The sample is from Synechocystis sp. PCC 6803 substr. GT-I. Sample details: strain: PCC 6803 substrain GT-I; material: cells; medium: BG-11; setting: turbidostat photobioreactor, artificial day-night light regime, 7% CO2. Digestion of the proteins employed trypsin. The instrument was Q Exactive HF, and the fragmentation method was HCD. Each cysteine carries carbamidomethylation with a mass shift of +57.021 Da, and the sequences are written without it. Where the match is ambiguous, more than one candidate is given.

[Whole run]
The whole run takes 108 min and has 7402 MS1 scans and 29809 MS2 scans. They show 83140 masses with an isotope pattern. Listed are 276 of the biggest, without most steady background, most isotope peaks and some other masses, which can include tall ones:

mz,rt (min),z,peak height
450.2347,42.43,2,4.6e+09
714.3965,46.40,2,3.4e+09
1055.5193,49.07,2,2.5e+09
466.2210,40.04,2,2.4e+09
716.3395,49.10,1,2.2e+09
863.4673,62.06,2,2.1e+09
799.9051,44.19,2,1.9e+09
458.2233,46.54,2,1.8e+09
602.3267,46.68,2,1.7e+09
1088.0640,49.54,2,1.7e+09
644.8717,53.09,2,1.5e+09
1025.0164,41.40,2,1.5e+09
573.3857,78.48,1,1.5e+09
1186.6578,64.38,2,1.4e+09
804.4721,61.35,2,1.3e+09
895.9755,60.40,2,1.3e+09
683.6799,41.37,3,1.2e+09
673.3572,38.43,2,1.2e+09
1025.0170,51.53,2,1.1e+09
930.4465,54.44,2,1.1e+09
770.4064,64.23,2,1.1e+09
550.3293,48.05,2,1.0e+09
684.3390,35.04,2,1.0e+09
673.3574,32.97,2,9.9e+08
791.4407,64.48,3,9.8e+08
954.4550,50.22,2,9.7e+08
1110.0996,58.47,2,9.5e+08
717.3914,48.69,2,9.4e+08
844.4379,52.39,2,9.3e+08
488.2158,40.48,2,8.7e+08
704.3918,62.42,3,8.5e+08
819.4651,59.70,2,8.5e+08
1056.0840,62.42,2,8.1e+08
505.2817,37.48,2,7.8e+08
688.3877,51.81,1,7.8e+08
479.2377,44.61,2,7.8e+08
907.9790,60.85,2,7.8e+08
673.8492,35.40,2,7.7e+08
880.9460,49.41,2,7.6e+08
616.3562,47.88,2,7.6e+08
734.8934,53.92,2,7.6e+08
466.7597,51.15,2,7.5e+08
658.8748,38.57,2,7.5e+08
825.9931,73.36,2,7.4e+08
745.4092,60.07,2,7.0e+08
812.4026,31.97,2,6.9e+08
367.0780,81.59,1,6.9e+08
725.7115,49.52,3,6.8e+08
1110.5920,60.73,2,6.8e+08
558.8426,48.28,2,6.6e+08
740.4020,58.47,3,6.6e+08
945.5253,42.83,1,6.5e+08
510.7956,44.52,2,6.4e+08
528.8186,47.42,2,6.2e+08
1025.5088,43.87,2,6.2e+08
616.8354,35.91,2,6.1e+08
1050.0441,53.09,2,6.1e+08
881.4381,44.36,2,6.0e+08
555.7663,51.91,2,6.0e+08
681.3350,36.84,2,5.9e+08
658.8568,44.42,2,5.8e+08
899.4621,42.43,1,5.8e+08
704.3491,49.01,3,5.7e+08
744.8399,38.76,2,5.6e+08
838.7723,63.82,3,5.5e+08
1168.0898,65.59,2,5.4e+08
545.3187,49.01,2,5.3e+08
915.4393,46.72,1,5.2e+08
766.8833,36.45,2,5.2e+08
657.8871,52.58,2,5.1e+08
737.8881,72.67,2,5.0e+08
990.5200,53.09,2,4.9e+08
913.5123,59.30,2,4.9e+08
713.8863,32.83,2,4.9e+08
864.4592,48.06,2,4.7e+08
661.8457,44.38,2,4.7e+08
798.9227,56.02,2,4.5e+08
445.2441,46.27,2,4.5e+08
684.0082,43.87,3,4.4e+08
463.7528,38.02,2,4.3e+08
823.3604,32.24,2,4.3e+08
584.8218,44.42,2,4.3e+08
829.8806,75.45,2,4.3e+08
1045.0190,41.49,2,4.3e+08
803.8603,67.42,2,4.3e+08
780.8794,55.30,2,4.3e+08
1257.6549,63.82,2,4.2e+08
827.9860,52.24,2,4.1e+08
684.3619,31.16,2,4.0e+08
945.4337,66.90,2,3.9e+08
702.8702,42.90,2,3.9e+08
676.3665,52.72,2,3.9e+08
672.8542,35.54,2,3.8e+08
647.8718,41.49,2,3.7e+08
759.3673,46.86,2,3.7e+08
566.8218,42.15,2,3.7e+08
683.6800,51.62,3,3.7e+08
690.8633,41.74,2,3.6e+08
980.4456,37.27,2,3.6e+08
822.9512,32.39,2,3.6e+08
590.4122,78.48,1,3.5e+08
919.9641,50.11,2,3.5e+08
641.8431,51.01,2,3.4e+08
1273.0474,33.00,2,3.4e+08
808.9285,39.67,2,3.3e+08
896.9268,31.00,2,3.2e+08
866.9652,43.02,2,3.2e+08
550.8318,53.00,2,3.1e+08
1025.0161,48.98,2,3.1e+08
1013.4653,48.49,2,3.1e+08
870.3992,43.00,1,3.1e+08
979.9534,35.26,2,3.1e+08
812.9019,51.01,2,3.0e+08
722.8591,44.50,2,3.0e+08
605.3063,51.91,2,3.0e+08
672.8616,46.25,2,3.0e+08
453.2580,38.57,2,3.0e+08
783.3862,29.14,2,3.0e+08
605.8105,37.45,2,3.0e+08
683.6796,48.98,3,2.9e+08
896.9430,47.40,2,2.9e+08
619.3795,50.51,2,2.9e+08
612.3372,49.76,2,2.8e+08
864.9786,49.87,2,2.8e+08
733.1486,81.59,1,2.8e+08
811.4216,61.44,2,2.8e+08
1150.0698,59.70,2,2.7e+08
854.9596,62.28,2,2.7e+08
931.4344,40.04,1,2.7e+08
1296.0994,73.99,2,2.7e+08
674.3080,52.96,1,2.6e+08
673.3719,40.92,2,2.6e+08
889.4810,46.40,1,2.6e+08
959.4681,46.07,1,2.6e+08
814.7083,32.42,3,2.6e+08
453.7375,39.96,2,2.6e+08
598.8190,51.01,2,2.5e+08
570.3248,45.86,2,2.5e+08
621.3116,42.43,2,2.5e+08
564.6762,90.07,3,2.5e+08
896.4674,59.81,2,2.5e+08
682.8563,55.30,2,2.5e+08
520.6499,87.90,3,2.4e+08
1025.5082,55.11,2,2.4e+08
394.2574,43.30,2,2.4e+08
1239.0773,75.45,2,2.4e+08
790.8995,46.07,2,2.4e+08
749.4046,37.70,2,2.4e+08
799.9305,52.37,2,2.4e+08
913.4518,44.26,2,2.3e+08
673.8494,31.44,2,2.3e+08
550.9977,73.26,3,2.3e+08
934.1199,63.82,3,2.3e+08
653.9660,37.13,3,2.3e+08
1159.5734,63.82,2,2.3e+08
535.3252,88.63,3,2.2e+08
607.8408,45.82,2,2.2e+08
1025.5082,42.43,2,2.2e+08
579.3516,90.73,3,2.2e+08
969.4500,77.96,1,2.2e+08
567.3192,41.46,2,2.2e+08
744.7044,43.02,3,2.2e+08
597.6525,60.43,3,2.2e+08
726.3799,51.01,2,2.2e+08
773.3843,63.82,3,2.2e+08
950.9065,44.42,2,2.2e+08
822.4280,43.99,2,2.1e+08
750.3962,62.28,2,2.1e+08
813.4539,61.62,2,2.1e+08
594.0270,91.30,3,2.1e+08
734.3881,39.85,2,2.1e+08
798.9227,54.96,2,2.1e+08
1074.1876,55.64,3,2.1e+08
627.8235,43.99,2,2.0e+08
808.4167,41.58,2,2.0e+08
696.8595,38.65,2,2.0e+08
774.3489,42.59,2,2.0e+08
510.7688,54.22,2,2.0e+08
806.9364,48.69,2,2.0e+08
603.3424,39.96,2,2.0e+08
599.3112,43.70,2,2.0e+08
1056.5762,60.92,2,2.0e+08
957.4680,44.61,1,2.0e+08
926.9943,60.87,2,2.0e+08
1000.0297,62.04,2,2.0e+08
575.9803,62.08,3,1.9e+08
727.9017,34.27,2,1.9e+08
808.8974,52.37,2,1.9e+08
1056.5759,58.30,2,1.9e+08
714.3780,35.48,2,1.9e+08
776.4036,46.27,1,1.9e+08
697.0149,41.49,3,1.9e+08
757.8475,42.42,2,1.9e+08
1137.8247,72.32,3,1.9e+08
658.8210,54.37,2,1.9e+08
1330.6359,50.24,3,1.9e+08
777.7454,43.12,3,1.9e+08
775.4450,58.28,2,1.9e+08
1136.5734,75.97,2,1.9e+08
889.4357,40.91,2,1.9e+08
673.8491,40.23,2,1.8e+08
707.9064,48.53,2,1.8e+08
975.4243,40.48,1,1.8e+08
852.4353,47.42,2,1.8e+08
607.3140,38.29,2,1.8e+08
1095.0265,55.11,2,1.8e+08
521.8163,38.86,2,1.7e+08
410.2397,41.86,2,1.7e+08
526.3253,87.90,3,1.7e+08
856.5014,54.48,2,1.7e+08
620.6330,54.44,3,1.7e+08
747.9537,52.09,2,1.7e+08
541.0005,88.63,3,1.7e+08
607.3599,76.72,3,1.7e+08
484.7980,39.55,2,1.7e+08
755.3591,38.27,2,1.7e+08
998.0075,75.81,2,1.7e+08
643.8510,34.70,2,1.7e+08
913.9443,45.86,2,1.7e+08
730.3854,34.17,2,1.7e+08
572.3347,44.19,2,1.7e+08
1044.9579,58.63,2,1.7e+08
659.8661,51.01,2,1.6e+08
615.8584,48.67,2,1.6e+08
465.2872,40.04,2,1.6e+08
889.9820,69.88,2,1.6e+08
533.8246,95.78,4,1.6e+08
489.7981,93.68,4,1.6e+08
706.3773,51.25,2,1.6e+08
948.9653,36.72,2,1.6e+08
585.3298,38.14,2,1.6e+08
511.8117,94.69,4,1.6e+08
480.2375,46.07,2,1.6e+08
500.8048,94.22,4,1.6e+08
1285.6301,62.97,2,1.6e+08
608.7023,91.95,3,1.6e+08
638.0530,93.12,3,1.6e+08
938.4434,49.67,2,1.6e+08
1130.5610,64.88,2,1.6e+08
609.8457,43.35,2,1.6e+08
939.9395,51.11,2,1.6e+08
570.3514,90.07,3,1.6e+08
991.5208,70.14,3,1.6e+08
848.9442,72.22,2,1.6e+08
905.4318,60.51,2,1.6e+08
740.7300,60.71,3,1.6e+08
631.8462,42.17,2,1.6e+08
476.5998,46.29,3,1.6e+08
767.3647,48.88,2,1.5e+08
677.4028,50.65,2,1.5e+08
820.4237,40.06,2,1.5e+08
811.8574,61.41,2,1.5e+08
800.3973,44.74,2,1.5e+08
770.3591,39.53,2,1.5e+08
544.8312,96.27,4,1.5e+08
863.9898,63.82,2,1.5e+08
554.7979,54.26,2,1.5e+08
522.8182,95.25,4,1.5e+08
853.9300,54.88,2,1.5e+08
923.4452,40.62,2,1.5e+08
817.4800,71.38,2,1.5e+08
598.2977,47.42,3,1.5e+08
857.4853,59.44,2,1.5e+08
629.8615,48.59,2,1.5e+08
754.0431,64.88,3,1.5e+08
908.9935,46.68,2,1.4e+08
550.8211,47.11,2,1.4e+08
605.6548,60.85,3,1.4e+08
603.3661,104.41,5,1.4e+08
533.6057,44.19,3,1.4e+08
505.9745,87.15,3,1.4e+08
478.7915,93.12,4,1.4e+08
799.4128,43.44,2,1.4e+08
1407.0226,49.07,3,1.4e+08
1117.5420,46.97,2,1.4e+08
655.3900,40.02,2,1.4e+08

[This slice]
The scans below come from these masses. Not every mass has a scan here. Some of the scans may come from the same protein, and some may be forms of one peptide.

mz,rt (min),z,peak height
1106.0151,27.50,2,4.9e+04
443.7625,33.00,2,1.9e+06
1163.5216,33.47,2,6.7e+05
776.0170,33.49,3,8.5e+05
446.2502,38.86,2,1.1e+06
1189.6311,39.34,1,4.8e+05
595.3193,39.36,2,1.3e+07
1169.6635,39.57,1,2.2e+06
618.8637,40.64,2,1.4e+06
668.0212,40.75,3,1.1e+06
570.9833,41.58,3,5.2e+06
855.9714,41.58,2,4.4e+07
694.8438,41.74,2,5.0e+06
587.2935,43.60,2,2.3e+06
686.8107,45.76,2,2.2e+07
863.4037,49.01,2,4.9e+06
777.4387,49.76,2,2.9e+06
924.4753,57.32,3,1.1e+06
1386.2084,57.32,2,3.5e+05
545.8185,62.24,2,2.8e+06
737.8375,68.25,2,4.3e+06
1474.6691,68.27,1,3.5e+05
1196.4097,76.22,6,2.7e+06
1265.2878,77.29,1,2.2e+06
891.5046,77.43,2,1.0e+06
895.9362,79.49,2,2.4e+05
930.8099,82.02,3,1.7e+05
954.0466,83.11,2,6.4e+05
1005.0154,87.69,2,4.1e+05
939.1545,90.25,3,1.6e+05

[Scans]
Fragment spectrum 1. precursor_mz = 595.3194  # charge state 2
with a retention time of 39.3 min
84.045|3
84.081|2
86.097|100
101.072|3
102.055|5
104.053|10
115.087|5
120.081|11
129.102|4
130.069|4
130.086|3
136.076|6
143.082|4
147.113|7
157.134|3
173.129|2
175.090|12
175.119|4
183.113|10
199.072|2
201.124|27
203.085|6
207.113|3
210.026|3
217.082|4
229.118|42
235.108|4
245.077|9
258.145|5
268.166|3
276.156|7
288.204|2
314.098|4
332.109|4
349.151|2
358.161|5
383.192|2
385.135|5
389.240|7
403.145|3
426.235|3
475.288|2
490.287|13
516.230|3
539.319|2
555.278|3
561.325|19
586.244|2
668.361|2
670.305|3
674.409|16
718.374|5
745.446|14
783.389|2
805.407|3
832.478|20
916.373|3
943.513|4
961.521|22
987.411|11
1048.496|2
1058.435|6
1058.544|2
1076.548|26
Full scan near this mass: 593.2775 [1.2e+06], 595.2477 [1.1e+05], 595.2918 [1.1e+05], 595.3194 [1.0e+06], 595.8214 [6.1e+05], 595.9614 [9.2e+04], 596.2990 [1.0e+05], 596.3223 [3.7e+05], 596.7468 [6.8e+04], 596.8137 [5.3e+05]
Ions assigned: y1 147.11; y2 276.16; y3 389.24; y4 490.29; y5 561.33; y6 674.41; y7 745.45; y8 832.48; y9 961.52; y10 1076.55; b2 229.12; b3 358.16; b5 516.23; y1-H2O 129.10; y1-NH3 130.09; y2-H2O 258.15; y9-H2O 943.51; y10-H2O 1058.54; b8-H2O 783.39; a2 201.12; int. ES-H2O 199.07; int. ES 217.08; int. DE 245.08; int. DES-H2O 314.10; int. DES 332.11; int. DESA 403.15; immonium E-H2O 84.05; immonium K-NH3 84.08; immonium L/I 86.10; immonium E 102.06
Call: IDESALATIEK, high, 99%
Source protein: Slr1097 protein (slr1097, P72741)

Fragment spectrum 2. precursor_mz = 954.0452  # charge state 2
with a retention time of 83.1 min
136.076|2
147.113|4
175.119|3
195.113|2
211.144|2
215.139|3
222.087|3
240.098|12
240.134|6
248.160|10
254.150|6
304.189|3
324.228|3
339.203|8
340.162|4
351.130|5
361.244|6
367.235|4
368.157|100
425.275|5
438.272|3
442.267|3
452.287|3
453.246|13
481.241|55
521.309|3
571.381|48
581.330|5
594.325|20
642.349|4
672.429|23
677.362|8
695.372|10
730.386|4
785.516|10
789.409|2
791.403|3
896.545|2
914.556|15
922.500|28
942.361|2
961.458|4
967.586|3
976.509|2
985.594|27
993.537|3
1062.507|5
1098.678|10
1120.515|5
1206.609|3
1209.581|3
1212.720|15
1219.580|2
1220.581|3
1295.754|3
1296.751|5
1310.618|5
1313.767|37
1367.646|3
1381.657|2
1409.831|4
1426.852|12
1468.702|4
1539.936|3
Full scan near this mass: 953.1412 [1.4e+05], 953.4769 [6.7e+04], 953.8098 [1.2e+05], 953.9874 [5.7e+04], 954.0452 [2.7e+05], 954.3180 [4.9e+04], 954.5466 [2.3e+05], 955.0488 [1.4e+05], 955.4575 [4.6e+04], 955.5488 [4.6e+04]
Ions assigned: y1 147.11; y2 248.16; y3 361.24; y5 571.38; y6 672.43; y7 785.52; y8 914.56; y9 985.59; y10 1098.68; y11 1212.72; y12 1313.77; y13 1426.85; y14 1539.94; b2 240.10; b3 368.16; b4 481.24; b5 594.33; b6 695.37; b8 922.50; b9 993.54; y8-H2O 896.55; y9-H2O 967.59; y12-H2O 1295.75; y12-NH3 1296.75; y13-NH3 1409.83; b2-H2O 222.09; b3-NH3 351.13; b6-H2O 677.36; b7-H2O 791.40; b9-NH3 976.51; a3 340.16; a4 453.25; int. PL 211.14; int. LT 215.14; int. PLL 324.23; int. LTPL 425.28; int. LLTN 442.27
Call: (pyro)-QQQLLTNLAELTPLLTK, high, 99%
Source protein: Chromosome partition protein Smc (smc, P73340)

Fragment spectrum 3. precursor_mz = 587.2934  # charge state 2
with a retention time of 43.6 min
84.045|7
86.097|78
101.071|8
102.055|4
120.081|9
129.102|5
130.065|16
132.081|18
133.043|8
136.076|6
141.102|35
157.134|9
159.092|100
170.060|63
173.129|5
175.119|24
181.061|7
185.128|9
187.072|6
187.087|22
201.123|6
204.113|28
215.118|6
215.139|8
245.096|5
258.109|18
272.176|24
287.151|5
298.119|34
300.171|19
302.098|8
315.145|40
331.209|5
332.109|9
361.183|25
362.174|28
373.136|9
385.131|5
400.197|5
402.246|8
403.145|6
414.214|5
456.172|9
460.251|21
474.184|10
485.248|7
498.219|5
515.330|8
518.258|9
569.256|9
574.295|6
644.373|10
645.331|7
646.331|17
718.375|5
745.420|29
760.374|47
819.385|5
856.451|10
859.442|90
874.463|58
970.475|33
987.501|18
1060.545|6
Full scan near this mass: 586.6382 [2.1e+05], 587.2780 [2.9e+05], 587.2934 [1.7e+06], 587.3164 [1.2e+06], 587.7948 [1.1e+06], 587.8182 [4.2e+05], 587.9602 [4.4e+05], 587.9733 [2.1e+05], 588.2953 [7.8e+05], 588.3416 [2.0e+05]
Ions assigned: y1 175.12; y3 361.18; y4 460.25; y5 646.33; y6 760.37; y7 859.44; y8 987.50; b2 315.15; b3 414.21; y8-NH3 970.48; y8-H2O 2+ 485.25; b2-NH3 298.12; a2 287.15; int. VNW 400.20; immonium E-H2O 84.05; immonium Q 101.07; immonium E 102.06; immonium W 159.09
Call: WQVNWVGER, high, 99%
Source protein: Slr1150 protein (slr1150, P73279)

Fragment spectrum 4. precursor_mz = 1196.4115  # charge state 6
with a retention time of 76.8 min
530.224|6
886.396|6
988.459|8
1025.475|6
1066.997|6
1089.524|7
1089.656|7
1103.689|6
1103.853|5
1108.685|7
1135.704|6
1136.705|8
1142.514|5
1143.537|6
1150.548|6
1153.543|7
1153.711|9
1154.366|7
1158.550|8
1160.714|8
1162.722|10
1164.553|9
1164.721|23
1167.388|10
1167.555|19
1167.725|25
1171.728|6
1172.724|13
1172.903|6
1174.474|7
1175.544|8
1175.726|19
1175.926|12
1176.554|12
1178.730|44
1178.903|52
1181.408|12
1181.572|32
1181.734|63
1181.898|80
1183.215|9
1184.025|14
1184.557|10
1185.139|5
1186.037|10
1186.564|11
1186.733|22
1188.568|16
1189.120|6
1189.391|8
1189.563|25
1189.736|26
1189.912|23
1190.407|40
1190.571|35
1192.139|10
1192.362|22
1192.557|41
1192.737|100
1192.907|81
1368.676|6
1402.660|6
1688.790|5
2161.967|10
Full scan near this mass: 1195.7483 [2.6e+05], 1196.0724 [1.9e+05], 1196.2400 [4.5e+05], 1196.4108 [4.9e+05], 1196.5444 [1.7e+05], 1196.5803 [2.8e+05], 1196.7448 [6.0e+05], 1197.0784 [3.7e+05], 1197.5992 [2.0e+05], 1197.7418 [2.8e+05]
Ions assigned: nothing assigned
Call: unidentified

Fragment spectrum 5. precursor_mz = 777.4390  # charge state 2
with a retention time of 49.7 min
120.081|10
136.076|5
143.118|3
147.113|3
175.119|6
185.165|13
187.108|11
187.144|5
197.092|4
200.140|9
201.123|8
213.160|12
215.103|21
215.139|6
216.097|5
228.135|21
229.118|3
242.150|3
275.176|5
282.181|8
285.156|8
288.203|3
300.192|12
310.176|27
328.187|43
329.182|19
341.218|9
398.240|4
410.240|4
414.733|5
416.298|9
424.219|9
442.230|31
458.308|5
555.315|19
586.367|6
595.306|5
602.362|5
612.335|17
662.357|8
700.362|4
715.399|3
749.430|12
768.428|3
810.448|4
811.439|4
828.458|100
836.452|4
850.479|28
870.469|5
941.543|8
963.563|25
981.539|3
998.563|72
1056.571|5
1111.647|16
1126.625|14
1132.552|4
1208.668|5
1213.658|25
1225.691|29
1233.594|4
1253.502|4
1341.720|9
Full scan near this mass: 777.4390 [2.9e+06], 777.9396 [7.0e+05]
Ions assigned: y1 175.12; y2 288.20; y4 458.31; y5 586.37; y6 749.43; y7 850.48; y8 963.56; y9 1126.63; y10 1213.66; y11 1341.72; b2 213.16; b3 341.22; y11-H2O 2+ 662.36; b4-H2O 410.24; a2 185.17; precursor-H2O 2+ 768.43; int. LQS 329.18; immonium Y 136.08
Call: VLQSYLTYQAVLR, high, 99%
Source protein: RuBisCO chaperone RbcX (rbcX, Q55670)

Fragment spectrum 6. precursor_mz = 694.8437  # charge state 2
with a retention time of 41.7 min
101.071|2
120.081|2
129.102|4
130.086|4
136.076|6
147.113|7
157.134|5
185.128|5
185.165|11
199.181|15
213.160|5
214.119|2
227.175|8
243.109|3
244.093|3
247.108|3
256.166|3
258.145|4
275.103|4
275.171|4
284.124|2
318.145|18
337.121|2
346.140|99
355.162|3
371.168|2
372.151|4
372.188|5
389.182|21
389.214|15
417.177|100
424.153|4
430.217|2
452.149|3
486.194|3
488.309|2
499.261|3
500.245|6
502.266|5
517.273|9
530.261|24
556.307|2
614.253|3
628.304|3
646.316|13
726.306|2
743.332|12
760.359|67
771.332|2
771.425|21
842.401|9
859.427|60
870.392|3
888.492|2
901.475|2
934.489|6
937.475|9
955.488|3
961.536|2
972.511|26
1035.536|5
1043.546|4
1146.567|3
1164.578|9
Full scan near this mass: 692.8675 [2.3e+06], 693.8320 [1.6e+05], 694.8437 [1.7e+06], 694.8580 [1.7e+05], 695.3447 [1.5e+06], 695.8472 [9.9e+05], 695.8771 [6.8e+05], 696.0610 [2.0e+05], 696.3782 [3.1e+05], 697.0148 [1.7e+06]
Ions assigned: y1 147.11; y2 275.17; y3 389.21; y4 517.27; y5 646.32; y6 760.36; y7 859.43; y7 2+ 430.22; y8 972.51; y9 1043.55; b2 275.10; b3 346.14; b4 417.18; b5 530.26; y1-H2O 129.10; y1-NH3 130.09; y2-NH3 258.15; y3-NH3 372.19; y4-H2O 499.26; y4-NH3 500.25; y5-H2O 628.30; y6-NH3 743.33; y7-NH3 842.40; y8-NH3 955.49; a2 247.11; a3 318.15; a4 389.18; a5 502.27; int. AL-CO 157.13; int. AL 185.13; int. LV-CO 185.17; int. LV 213.16; int. VN 214.12; int. QN 243.11; int. NE 244.09; int. AAL 256.17; int. QNQ 371.17; int. NEQ 372.15; int. NEQN 486.19; immonium Q 101.07; immonium Y 136.08
Call: (pyro)-QYAALVNEQNQK, high, 99%
Source protein: Ferredoxin-dependent glutamate synthase 1 (gltB, P55037)

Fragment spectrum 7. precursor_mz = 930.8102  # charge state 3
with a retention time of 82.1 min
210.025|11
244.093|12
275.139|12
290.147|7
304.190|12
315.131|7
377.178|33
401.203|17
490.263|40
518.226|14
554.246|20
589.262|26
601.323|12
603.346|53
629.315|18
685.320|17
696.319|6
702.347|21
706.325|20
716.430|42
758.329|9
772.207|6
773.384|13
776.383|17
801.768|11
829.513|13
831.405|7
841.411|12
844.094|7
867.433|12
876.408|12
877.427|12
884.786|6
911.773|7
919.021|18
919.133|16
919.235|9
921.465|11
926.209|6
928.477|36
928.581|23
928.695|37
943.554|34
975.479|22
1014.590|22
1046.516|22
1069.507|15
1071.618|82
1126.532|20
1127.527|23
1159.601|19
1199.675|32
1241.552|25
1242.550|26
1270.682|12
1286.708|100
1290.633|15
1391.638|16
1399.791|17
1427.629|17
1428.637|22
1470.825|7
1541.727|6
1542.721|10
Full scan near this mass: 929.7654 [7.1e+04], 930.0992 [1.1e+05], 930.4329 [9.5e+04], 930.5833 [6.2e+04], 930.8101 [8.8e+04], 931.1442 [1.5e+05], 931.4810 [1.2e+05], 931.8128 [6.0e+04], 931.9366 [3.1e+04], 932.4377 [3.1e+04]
Ions assigned: y2 290.15; y3 377.18; y4 490.26; y5 603.35; y6 716.43; y7 829.51; y8 943.55; y9 1014.59; y10 1071.62; y11 1199.68; y12 1286.71; y13 1399.79; y14 1470.83; b4 401.20; b6 629.32; b7 776.38; b8 877.43; b13 1391.64; a6 601.32; int. DQ 244.09; int. ADQ 315.13
Call: TALDN(deam)LFTEADQAISQGANLIILSDR, fairly high, 95%
Source protein: Ferredoxin-dependent glutamate synthase 1 (gltB, P55037)

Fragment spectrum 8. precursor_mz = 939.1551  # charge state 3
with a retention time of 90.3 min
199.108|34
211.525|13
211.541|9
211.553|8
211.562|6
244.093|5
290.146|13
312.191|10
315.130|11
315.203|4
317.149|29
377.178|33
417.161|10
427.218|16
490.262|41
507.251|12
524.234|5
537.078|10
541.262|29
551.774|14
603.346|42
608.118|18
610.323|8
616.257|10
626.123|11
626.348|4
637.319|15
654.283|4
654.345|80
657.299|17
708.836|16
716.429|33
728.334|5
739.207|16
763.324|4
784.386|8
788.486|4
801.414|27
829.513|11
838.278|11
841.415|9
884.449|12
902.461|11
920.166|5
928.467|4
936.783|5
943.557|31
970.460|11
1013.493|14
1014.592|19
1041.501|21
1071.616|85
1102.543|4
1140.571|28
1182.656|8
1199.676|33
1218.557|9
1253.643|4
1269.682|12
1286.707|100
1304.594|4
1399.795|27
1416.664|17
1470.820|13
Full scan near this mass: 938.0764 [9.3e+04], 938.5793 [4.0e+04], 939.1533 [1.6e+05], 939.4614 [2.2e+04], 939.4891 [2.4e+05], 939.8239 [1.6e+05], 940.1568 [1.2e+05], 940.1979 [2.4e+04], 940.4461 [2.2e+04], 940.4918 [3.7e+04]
Compared with scan 7, this peptide measures about 25.03 Da heavier. The peaks in common include that scan's y7, y8, y9, y10, y11, y12, y13 and y14. Shifted by that mass: that scan's b6 to 654.35, b7 to 801.41, b8 to 902.46, b13 to 1416.66.
Ions assigned: y2 290.15; y3 377.18; y4 490.26; y5 603.35; y6 716.43; y7 829.51; y8 943.56; y9 1014.59; y10 1071.62; y11 1199.68; y12 1286.71; y13 1399.80; y14 1470.82; b2 199.11; b3 312.19; b4 427.22; b5 541.26; b6 654.35; b7 801.41; b8 902.46; b10 1102.54; b13 1416.66; y11-NH3 1182.66; y12-NH3 1269.68; b5-NH3 524.23; b6-NH3 637.32; b7-NH3 784.39; b8-H2O 884.45; b9-H2O 1013.49; a6 626.35; int. DQ 244.09; int. ADQ 315.13; int. TEAD 417.16
Call: (+26)-TALDNLFTEADQAISQGANLIILSDR, medium, 75%; or none of these, very low, 25%
Source protein: Ferredoxin-dependent glutamate synthase 1 (gltB, P55037), if the peptide is right

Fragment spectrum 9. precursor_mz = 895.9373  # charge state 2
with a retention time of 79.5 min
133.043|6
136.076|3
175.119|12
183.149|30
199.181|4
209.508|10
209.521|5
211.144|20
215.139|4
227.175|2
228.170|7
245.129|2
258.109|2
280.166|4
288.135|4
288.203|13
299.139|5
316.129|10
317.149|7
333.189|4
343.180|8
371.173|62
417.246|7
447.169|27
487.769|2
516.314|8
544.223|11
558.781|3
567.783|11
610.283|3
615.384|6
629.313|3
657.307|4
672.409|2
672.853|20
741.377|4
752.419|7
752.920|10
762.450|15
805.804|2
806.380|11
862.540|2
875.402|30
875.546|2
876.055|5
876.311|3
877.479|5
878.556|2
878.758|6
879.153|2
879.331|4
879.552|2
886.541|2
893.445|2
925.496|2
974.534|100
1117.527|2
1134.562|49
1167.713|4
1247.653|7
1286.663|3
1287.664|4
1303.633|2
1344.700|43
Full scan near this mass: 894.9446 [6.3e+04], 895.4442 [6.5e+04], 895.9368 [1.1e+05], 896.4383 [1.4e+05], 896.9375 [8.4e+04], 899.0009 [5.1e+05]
Ions assigned: y1 175.12; y2 288.20; y3 417.25; y4 516.31; y5 615.38; y6 762.45; y7 877.48; y8 974.53; y8 2+ 487.77; y9 1134.56; y9 2+ 567.78; y10 1247.65; y11 1344.70; y11 2+ 672.85; b3 316.13; b4 447.17; b5 544.22; b6 657.31; y9-NH3 1117.53; y9-H2O 2+ 558.78; a3 288.14; a6 629.31; int. PL-CO 183.15; int. PL 211.14; int. PLC 371.17; immonium C(cam) 133.04
Call: (pyro)-QGFMPLCPDFVVELR, high, 99%
Source protein: Sll0488 protein (sll0488, Q55817)

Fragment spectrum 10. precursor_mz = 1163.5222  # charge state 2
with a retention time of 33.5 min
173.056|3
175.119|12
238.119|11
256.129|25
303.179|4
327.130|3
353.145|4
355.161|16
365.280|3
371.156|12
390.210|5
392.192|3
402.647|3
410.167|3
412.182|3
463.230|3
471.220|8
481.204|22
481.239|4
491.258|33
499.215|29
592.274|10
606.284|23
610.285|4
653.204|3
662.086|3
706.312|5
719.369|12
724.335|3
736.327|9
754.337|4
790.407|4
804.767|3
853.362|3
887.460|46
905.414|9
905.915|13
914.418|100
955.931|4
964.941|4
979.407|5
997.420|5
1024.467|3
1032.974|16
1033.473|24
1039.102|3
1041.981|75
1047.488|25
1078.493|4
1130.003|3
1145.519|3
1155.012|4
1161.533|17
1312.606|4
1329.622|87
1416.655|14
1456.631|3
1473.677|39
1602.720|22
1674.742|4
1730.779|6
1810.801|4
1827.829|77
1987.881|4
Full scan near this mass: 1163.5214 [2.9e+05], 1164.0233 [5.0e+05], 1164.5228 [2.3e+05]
Ions assigned: y1 175.12; y2 303.18; y3 390.21; y4 491.26; y5 606.28; y6 719.37; y7 790.41; y8 887.46; y9 1047.49; y10 1161.53; y12 1329.62; y13 1416.66; y14 1473.68; y15 1602.72; y17 1730.78; y18 1827.83; y18 2+ 914.42; y19 2+ 964.94; y21 2+ 1041.98; b2 173.06; b6 499.22; b10 853.36; b12 997.42; y12-NH3 1312.61; y18-NH3 1810.80; y18-H2O 2+ 905.41; y19-H2O 2+ 955.93; y21-H2O 2+ 1032.97; y21-NH3 2+ 1033.47; b6-H2O 481.20; b9-H2O 706.31; b12-H2O 979.41; a6 471.22; precursor-NH3 2+ 1155.01; int. PGT-H2O 238.12; int. PGT 256.13; int. PGAE 355.16; int. EGSP 371.16; int. PGAEG 412.18; int. PGTPGA 481.24; y18-H2O 2+ iso1 905.92
Call: DGAPGTPGAEGSPANCPALDTSQR, high, 99%
Source protein: Slr1940 protein (slr1940, P74500)

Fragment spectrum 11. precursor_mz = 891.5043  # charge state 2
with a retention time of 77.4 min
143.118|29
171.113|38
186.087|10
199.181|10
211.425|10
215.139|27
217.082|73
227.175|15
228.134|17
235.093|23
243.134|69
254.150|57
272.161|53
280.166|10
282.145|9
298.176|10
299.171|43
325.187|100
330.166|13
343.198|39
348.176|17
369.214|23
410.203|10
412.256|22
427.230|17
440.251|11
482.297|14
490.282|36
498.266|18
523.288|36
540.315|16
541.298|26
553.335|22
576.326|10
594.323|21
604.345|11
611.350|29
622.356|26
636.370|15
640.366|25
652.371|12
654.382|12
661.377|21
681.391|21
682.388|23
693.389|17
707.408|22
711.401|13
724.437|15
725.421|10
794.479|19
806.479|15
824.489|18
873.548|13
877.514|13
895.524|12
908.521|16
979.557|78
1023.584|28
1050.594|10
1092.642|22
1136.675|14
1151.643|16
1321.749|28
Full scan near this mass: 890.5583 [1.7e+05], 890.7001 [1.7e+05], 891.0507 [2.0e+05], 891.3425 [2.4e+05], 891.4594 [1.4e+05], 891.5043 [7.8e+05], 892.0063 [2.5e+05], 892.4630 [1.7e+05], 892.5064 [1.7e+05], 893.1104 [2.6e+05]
Ions assigned: y2 235.09; y3 348.18; b2 171.11; b3 272.16; b4 343.20; b5 440.25; b6 541.30; b7 640.37; b8 711.40; b9 824.49; b10 895.52; b11 1023.58; b12 1136.68; b14 1321.75; y2-H2O 217.08; y3-H2O 330.17; b3-H2O 254.15; b4-H2O 325.19; b6-H2O 523.29; b7-H2O 622.36; b8-H2O 693.39; b9-H2O 806.48; b10-H2O 877.51; a2 143.12; a5 412.26; int. NA 186.09; int. LL-CO 199.18; int. LE-CO 215.14; int. LL 227.18; int. IN 228.13; int. LE 243.13; int. PTV-H2O 280.17; int. PTV 298.18; int. INA 299.17; int. VTAP 369.21; int. AQIN 427.23; int. PTVAL 482.30; int. PTVALA 553.34
Call: AVTAPTVALAQINALLES, high, 99%
Source protein: Ribosomal RNA small subunit methyltransferase E (rsmE, P72667)

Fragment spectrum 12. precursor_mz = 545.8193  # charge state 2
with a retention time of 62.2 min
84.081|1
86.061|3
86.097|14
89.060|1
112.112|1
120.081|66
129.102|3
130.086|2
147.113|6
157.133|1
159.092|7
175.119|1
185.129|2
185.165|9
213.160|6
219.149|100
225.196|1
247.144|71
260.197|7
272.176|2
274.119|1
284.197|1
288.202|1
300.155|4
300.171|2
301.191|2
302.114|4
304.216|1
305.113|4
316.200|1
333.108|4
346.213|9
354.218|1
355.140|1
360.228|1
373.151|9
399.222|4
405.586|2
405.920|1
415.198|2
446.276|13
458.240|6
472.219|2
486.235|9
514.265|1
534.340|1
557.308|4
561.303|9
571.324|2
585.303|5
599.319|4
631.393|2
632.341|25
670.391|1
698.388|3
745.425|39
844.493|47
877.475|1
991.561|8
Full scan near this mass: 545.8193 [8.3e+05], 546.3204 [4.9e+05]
Ions assigned: y1 147.11; y2 260.20; y3 446.28; y4 561.30; y5 632.34; y6 745.43; y7 844.49; y8 991.56; b2 247.14; b3 346.21; y1-H2O 129.10; y1-NH3 130.09; a2 219.15; int. LA-CO 157.13; int. LA 185.13; int. VL-CO 185.17; int. VL 213.16; int. WL-CO 272.18; int. DW-CO 274.12; int. VLA 284.20; int. LAD 300.16; int. WL 300.17; int. DW 302.11; int. FVL 360.23; int. ADW 373.15; int. VLAD 399.22; int. DWL 415.20; int. LADW 486.24; immonium K-NH3 84.08; immonium L/I 86.10; immonium F 120.08; immonium W 159.09
Call: VFVLADWLK, high, 99%
Source protein: Slr1097 protein (slr1097, P72741)

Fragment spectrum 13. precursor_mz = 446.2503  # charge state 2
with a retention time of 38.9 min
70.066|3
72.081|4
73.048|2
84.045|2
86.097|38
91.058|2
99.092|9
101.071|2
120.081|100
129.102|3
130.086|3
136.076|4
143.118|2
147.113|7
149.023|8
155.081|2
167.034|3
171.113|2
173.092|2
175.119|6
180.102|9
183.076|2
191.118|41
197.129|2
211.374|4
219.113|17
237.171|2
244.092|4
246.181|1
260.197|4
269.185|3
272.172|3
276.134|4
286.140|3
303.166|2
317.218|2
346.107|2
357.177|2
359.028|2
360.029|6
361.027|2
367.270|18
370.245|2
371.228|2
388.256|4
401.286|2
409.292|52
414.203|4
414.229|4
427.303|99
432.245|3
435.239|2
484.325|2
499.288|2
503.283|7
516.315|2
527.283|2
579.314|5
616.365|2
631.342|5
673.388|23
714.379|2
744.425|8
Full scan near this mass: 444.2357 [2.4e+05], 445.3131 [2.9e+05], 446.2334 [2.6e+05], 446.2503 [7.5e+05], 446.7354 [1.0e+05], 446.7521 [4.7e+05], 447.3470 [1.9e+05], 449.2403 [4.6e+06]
Ions assigned: y1 147.11; y2 260.20; y3 388.26; y4 503.28; y5 616.37; y6 673.39; y7 744.43; b2 219.11; b3 276.13; y1-H2O 129.10; y1-NH3 130.09; y3-H2O 370.25; y3-NH3 371.23; a2 191.12; int. GL-CO 143.12; int. GL 171.11; int. DQ 244.09; int. GLD 286.14; int. LDQ 357.18; immonium Q-NH3 84.05; immonium L/I 86.10; immonium Q 101.07; immonium F 120.08
Call: FAGLDQLK, high, 99%
Source protein: Bifunctional riboflavin kinase/FMN adenylyltransferase (ribF, P73651)

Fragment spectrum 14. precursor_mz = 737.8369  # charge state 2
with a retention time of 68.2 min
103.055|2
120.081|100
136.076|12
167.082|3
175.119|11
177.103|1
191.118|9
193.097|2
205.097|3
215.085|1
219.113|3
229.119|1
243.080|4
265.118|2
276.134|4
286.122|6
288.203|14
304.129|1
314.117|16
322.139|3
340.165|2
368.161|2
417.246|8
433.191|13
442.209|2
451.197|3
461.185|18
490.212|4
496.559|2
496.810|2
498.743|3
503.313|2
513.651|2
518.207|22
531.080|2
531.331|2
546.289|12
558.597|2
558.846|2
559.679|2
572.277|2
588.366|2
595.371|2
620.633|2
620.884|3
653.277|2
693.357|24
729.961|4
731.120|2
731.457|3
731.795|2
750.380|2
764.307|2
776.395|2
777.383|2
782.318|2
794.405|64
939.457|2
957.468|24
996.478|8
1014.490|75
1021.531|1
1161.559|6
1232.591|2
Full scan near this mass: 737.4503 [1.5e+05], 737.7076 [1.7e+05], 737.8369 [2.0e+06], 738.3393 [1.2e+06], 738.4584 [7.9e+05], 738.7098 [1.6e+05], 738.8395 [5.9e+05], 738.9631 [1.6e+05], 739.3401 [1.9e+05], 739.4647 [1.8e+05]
Ions assigned: y1 175.12; y2 288.20; y3 417.25; y4 546.29; y5 693.36; y6 794.41; y7 957.47; y8 1014.49; y9 1161.56; y10 1232.59; b2 243.08; b3 314.12; b4 461.19; b5 518.21; b7 782.32; y6-H2O 776.40; y6-NH3 777.38; y7-H2O 939.46; y8-H2O 996.48; y8-H2O 2+ 498.74; y9-H2O 2+ 572.28; b7-H2O 764.31; a2 215.09; a3 286.12; a4 433.19; a5 490.21; int. FG-CO 177.10; int. AF-CO 191.12; int. FG 205.10; int. AF 219.11; int. YT 265.12; int. AFG 276.13; int. GYT-H2O 304.13; int. GYT 322.14; int. FGY 368.16; immonium F 120.08; immonium Y 136.08
Call: (pyro)-QMAFGYTFEELR, high, 99%
Source protein: Ferredoxin-dependent glutamate synthase 1 (gltB, P55037)

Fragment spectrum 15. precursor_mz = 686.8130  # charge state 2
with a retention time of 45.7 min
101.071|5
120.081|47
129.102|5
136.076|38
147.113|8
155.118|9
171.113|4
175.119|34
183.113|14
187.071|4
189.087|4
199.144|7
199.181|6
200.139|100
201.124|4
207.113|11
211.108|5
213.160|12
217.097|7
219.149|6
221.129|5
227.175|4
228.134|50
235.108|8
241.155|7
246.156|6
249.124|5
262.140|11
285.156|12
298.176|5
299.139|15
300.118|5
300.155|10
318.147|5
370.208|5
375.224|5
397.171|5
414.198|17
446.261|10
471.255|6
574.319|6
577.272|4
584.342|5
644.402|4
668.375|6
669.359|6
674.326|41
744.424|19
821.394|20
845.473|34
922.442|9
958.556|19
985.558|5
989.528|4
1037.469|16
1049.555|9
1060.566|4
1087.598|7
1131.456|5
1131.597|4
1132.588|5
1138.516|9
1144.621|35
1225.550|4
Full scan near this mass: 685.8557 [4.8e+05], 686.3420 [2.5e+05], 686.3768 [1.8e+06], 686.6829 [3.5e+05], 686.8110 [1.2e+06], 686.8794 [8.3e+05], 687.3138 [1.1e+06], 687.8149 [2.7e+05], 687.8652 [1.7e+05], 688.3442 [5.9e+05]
Ions assigned: y1 175.12; y4 577.27; y5 674.33; y6 821.39; y7 922.44; y8 1037.47; y9 1138.52; y10 1225.55; b2 235.11; b2-H2O 217.10; b3-H2O 318.15; a2 207.11; immonium F 120.08
Call: FSTN(deam)TFPSWER, high, 99%
Source protein: Ferredoxin-dependent glutamate synthase 1 (gltB, P55037)

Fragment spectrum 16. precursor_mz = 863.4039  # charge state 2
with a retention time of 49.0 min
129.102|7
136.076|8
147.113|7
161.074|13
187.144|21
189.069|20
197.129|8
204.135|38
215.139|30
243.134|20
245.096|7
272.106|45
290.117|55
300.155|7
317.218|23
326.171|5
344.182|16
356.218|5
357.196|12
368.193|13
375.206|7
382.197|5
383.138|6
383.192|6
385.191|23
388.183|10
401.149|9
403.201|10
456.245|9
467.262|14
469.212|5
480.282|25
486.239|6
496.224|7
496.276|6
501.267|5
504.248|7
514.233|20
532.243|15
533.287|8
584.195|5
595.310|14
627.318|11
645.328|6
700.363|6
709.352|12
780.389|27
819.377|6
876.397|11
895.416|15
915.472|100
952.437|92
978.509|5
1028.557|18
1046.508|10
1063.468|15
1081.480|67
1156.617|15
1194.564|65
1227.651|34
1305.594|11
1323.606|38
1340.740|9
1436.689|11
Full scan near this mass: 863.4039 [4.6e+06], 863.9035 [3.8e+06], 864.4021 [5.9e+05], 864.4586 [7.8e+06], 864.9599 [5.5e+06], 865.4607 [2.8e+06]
Ions assigned: y1 147.11; y2 204.14; y3 317.22; y4 480.28; y5 595.31; y6 709.35; y7 780.39; y8 895.42; y9 952.44; y10 1081.48; y11 1194.56; y12 1323.61; y13 1436.69; b2 189.07; b3 290.12; b4 403.20; b5 532.24; b6 645.33; y1-H2O 129.10; y10-H2O 1063.47; y12-H2O 1305.59; b3-H2O 272.11; b4-H2O 385.19; b5-H2O 514.23; b6-H2O 627.32; a2 161.07; a4 375.21; a5 504.25; int. TL-CO 187.14; int. TL-H2O 197.13; int. TL 215.14; int. LE 243.13; int. LEG 300.16; int. TLE-H2O 326.17; int. TLE 344.18; int. LEL 356.22; immonium Y 136.08
Call: GMTLELEGDANDYLGK, high, 99%
Source protein: Ferredoxin-dependent glutamate synthase 1 (gltB, P55037)

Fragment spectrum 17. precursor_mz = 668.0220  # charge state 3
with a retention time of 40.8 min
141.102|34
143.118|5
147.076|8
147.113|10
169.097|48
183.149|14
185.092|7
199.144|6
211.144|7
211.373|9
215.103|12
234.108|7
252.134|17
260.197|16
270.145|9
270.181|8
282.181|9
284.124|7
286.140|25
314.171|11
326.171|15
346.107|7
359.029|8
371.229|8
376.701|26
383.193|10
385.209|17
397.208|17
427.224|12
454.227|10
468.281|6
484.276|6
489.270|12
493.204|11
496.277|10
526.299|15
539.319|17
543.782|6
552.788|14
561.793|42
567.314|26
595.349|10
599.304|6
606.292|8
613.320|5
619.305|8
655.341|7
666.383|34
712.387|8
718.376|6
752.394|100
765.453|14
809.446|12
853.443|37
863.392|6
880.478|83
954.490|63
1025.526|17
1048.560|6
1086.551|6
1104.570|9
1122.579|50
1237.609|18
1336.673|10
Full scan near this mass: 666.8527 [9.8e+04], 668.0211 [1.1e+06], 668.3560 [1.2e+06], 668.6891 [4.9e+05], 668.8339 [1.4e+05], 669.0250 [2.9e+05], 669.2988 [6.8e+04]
Ions assigned: y1 147.11; y2 260.20; y4 526.30; y5 655.34; y6 752.39; y6 2+ 376.70; y7 853.44; y7 2+ 427.22; y8 954.49; y9 1025.53; y10 1122.58; y10 2+ 561.79; y11 1237.61; y11 2+ 619.31; y12 1336.67; y13 2+ 718.38; b2 169.10; b3 282.18; b4 397.21; b5 454.23; b6 567.31; b7 666.38; b8 765.45; b9 880.48; b11 1048.56; y3-H2O 371.23; y10-H2O 1104.57; y10-H2O 2+ 552.79; a2 141.10; a6 539.32; int. PI-CO 183.15; int. VV 199.14; int. PI 211.14; int. VD 215.10; int. PAT-H2O 252.13; int. PAT 270.15; int. GIV 270.18; int. DPA 284.12; int. IDG 286.14; int. VVD 314.17; int. PID 326.17; int. PIDG 383.19; int. DGIV 385.21; int. PEHE 493.20; int. PIDGI 496.28; int. PIDGIV 595.35; int. PEHEI 606.29
Call: APIDGIVVDPATTPEHEIK, high, 98%
Source protein: Slr6042 protein (slr6042, Q6YRW2)

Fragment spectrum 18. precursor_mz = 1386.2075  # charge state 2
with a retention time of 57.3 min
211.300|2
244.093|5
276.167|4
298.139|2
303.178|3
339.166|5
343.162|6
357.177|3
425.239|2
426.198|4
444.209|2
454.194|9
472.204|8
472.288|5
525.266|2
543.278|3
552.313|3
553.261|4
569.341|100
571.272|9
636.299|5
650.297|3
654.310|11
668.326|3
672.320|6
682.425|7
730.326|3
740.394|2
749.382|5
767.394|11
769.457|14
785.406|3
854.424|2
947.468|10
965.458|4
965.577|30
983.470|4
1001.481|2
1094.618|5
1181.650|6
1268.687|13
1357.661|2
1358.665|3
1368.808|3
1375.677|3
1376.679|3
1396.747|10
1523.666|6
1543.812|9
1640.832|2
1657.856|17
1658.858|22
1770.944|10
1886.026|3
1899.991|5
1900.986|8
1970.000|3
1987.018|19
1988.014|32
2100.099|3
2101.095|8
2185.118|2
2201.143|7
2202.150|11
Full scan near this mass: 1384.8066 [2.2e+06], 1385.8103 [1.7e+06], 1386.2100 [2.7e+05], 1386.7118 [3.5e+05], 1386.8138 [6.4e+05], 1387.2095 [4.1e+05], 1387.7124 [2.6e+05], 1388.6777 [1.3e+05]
Ions assigned: y2 276.17; y4 472.29; y5 569.34; y6 682.43; y7 769.46; y9 965.58; y10 1094.62; y11 1181.65; y12 1268.69; y13 1396.75; y14 1543.81; y15 1657.86; y16 1770.94; y17 1899.99; y18 1987.02; y19 2100.10; y20 2201.14; b3 357.18; b4 472.20; b5 571.27; b6 672.32; b7 785.41; b9 1001.48; b12 1375.68; y5-NH3 552.31; y15-NH3 1640.83; y18-NH3 1970.00; b3-H2O 339.17; b4-H2O 454.19; b5-H2O 553.26; b6-H2O 654.31; b7-H2O 767.39; b8-H2O 854.42; b9-H2O 983.47; b12-H2O 1357.66; a4 444.21; a5 543.28; int. QD 244.09; int. VQD 343.16; b12-H2O iso1 1358.67; b12 iso1 1376.68; y15 iso1 1658.86; y17 iso1 1900.99; y18 iso1 1988.01; y20 iso1 2202.15
Call: EVQDVTISEINFQSSEPVSLPPVTR, high, 99%
Source protein: Sll1338 protein (sll1338, P74534)

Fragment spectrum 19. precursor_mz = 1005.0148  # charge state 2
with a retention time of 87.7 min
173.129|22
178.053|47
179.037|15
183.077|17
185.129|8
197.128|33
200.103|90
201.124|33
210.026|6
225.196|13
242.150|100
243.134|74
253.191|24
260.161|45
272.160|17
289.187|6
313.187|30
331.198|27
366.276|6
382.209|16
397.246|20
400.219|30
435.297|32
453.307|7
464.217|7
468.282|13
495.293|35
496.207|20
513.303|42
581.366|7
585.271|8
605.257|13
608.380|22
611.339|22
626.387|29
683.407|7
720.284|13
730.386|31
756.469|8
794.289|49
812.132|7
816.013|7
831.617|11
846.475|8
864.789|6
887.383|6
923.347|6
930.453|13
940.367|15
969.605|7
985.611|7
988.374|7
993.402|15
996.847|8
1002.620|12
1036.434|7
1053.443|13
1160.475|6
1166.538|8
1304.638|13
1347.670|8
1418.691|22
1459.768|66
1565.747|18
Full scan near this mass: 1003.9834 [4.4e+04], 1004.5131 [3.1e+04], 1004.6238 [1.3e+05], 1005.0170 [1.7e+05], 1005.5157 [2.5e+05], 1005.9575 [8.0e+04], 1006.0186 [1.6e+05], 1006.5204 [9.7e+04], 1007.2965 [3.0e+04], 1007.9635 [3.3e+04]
Ions assigned: y2 260.16; y3 331.20; b2 201.12; b3 272.16; b4 400.22; b5 513.30; b6 626.39; b7 683.41; b8 846.48; b12 1304.64; b13 1418.69; b14 1565.75; y2-H2O 242.15; y2-NH3 243.13; y3-H2O 313.19; b4-H2O 382.21; b5-H2O 495.29; b6-H2O 608.38; a2 173.13
Call: SLAQLLGYDLDDNFLAQL, high, 99%
Source protein: Slr1097 protein (slr1097, P72741)

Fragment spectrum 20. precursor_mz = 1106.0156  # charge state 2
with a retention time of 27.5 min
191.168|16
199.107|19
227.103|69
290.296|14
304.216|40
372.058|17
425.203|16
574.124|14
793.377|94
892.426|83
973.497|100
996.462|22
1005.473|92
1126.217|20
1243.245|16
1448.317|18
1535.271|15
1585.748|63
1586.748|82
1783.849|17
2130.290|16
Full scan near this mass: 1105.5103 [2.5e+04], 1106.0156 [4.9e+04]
Ions assigned: b8 1005.47
Call: RSGEFELWRTFGYEDYR, low, 40%; or none of these, low, 60%
Source protein: Carboxyaminopropylagmatine decarboxylase (sll0873, P73562), if the peptide is right

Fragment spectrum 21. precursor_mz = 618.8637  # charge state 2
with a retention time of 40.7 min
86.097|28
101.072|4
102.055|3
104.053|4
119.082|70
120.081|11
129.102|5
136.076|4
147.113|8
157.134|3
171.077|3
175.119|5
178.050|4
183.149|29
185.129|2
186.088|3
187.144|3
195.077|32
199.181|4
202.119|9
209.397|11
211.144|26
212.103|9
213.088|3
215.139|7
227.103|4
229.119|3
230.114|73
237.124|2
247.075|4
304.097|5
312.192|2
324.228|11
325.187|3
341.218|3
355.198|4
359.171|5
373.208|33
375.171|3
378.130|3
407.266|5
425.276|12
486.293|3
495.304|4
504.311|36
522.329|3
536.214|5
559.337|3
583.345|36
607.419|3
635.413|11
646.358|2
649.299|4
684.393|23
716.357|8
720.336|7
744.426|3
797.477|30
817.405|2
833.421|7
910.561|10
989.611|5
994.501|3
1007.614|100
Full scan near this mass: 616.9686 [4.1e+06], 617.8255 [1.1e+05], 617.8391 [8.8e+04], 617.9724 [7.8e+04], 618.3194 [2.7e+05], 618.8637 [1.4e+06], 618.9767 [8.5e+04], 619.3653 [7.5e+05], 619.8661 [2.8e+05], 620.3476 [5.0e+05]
Ions assigned: y1 147.11; y3 373.21; y4 486.29; y5 583.35; y6 684.39; y7 797.48; y8 910.56; y9 1007.61; y9 2+ 504.31; b2 230.11; y1-H2O 129.10; y3-H2O 355.20; y9-H2O 989.61; y9-H2O 2+ 495.30; y10-H2O 2+ 559.34; b2-H2O 212.10; b2-NH3 213.09; a2 202.12; int. PL-CO 183.15; int. LT-CO 187.14; int. PL 211.14; int. LT 215.14; int. PE 227.10; int. LTP 312.19; int. PLL 324.23; int. PLLT 425.28; int. PLLTP 522.33; int. PLLTPL 635.41; immonium L/I 86.10; immonium Q 101.07; immonium E 102.06
Call: TQPLLTPLPEK, high, 99%
Source protein: Bifunctional riboflavin kinase/FMN adenylyltransferase (ribF, P73651)

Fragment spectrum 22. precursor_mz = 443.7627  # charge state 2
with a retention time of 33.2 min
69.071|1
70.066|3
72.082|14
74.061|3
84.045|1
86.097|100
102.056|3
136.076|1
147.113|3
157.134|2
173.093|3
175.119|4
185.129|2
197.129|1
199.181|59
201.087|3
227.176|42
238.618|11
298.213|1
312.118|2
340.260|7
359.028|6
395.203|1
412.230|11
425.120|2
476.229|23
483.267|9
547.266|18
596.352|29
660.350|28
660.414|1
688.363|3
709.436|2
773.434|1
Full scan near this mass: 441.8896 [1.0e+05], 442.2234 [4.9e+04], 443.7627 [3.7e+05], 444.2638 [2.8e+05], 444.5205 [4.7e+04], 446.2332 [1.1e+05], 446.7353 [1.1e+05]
Ions assigned: y1 175.12; y4 476.23; y4 2+ 238.62; y5 547.27; y6 660.35; y7 773.43; b2 227.18; b3 340.26; y4-CH4SO 412.23; y5-CH4SO 483.27; y6-CH4SO 596.35; y7-CH4SO 709.44; a2 199.18; int. LA-CO 157.13; int. LA 185.13; int. LLA 298.21; immonium P 70.07; immonium L/I 86.10
Call: ILLAPM(ox)GR, high, 99%
Source protein: Ferredoxin-dependent glutamate synthase 1 (gltB, P55037)

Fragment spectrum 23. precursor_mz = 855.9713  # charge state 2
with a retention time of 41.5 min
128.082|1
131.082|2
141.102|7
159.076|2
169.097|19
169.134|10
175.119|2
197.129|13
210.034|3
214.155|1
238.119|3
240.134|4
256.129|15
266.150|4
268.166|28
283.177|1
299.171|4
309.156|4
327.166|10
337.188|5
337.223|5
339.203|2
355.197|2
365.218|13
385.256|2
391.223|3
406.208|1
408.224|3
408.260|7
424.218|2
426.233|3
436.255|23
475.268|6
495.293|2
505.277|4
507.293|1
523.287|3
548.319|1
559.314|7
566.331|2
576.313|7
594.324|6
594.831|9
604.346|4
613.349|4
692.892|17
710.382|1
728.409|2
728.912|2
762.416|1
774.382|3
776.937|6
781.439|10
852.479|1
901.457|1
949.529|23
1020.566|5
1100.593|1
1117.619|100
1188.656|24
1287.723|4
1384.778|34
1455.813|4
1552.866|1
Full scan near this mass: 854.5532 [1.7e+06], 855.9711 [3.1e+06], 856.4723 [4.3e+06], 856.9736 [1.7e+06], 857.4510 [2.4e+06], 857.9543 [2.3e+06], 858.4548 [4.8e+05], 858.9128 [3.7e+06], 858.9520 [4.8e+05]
Ions assigned: y1 175.12; y3 385.26; y5 613.35; y7 781.44; y8 852.48; y9 949.53; y9 2+ 475.27; y10 1020.57; y11 1117.62; y11 2+ 559.31; y12 1188.66; y12 2+ 594.83; y13 1287.72; y14 1384.78; y14 2+ 692.89; y15 1455.81; y15 2+ 728.41; y16 1552.87; y16 2+ 776.94; b2 159.08; b3 256.13; b4 327.17; b5 424.22; b6 523.29; b7 594.32; b9 762.42; y11-NH3 1100.59; b3-H2O 238.12; b4-H2O 309.16; b5-H2O 406.21; b6-H2O 505.28; b7-H2O 576.31; a2 131.08; a4 299.17; a6 495.29; a7 566.33; int. AP-CO 141.10; int. AP 169.10; int. PV-CO 169.13; int. PV 197.13; int. APA 240.13; int. PAP 266.15; int. APV 268.17; int. APAP 337.19; int. APVA 339.20; int. PAPV 365.22; int. PAPVA 436.26; y15 2+ iso1 728.91
Call: SAPAPVAPAPAPAPMPIR, high, 99%
Source protein: Sll1338 protein (sll1338, P74534)

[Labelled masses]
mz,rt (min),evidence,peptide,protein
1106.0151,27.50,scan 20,RSGEFELWRTFGYEDYR (only a guess),"sll0873, if the peptide is right"
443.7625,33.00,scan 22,ILLAPM(ox)GR,gltB
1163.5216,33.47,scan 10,DGAPGTPGAEGSPANCPALDTSQR,Slr1940 protein (P74500)
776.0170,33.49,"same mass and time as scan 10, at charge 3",DGAPGTPGAEGSPANCPALDTSQR,Slr1940 protein (P74500)
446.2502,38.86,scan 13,FAGLDQLK,ribF
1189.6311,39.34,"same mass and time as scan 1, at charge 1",IDESALATIEK,Slr1097 protein (P72741)
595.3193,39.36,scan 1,IDESALATIEK,Slr1097 protein (P72741)
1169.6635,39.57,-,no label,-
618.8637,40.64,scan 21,TQPLLTPLPEK,ribF
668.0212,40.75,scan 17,APIDGIVVDPATTPEHEIK,Slr6042 protein (Q6YRW2)
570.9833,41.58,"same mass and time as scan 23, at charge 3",SAPAPVAPAPAPAPMPIR,Sll1338 protein (P74534)
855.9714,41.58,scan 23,SAPAPVAPAPAPAPMPIR,Sll1338 protein (P74534)
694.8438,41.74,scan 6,(pyro)-QYAALVNEQNQK,gltB
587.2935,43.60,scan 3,WQVNWVGER,Slr1150 protein (P73279)
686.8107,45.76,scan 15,FSTN(deam)TFPSWER,gltB
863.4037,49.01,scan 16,GMTLELEGDANDYLGK,gltB
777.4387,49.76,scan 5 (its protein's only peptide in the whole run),VLQSYLTYQAVLR,rbcX (rests on one peptide)
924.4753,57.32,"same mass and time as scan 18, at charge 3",EVQDVTISEINFQSSEPVSLPPVTR,Sll1338 protein (P74534)
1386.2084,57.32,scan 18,EVQDVTISEINFQSSEPVSLPPVTR,Sll1338 protein (P74534)
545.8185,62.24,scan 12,VFVLADWLK,Slr1097 protein (P72741)
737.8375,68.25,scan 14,(pyro)-QMAFGYTFEELR,gltB
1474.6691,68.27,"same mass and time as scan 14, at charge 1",(pyro)-QMAFGYTFEELR,gltB
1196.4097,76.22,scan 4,no label,-
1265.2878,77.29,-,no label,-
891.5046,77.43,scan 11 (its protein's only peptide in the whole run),AVTAPTVALAQINALLES,rsmE (rests on one peptide)
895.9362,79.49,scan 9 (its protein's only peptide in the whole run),(pyro)-QGFMPLCPDFVVELR,Sll0488 protein (Q55817) (rests on one peptide)
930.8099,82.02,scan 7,TALDN(deam)LFTEADQAISQGANLIILSDR,gltB
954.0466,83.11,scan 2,(pyro)-QQQLLTNLAELTPLLTK,smc
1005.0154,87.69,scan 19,SLAQLLGYDLDDNFLAQL,Slr1097 protein (P72741)
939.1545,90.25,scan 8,(+26)-TALDNLFTEADQAISQGANLIILSDR (uncertain),"gltB, if the peptide is right"

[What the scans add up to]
- Scans 1, 12 and 19: 3 peptides of Slr1097 protein (slr1097, P72741). These scans cover residues 34-44, 126-134 and 146-163 of its 163 residues.
- Scans 6, 7, 14, 15, 16 and 22: 6 peptides of Ferredoxin-dependent glutamate synthase 1 (gltB, P55037). These scans cover residues 255-265, 492-511, 627-652, 858-869 and 1333-1348 of its 1550 residues. Scan 8 may belong here too.
- Scans 13 and 21: 2 peptides of Bifunctional riboflavin kinase/FMN adenylyltransferase (ribF, P73651). These scans cover residues 36-46 and 256-263 of its 284 residues.
- Scans 18 and 23: 2 peptides of Sll1338 protein (sll1338, P74534). These scans cover residues 142-184 of its 187 residues.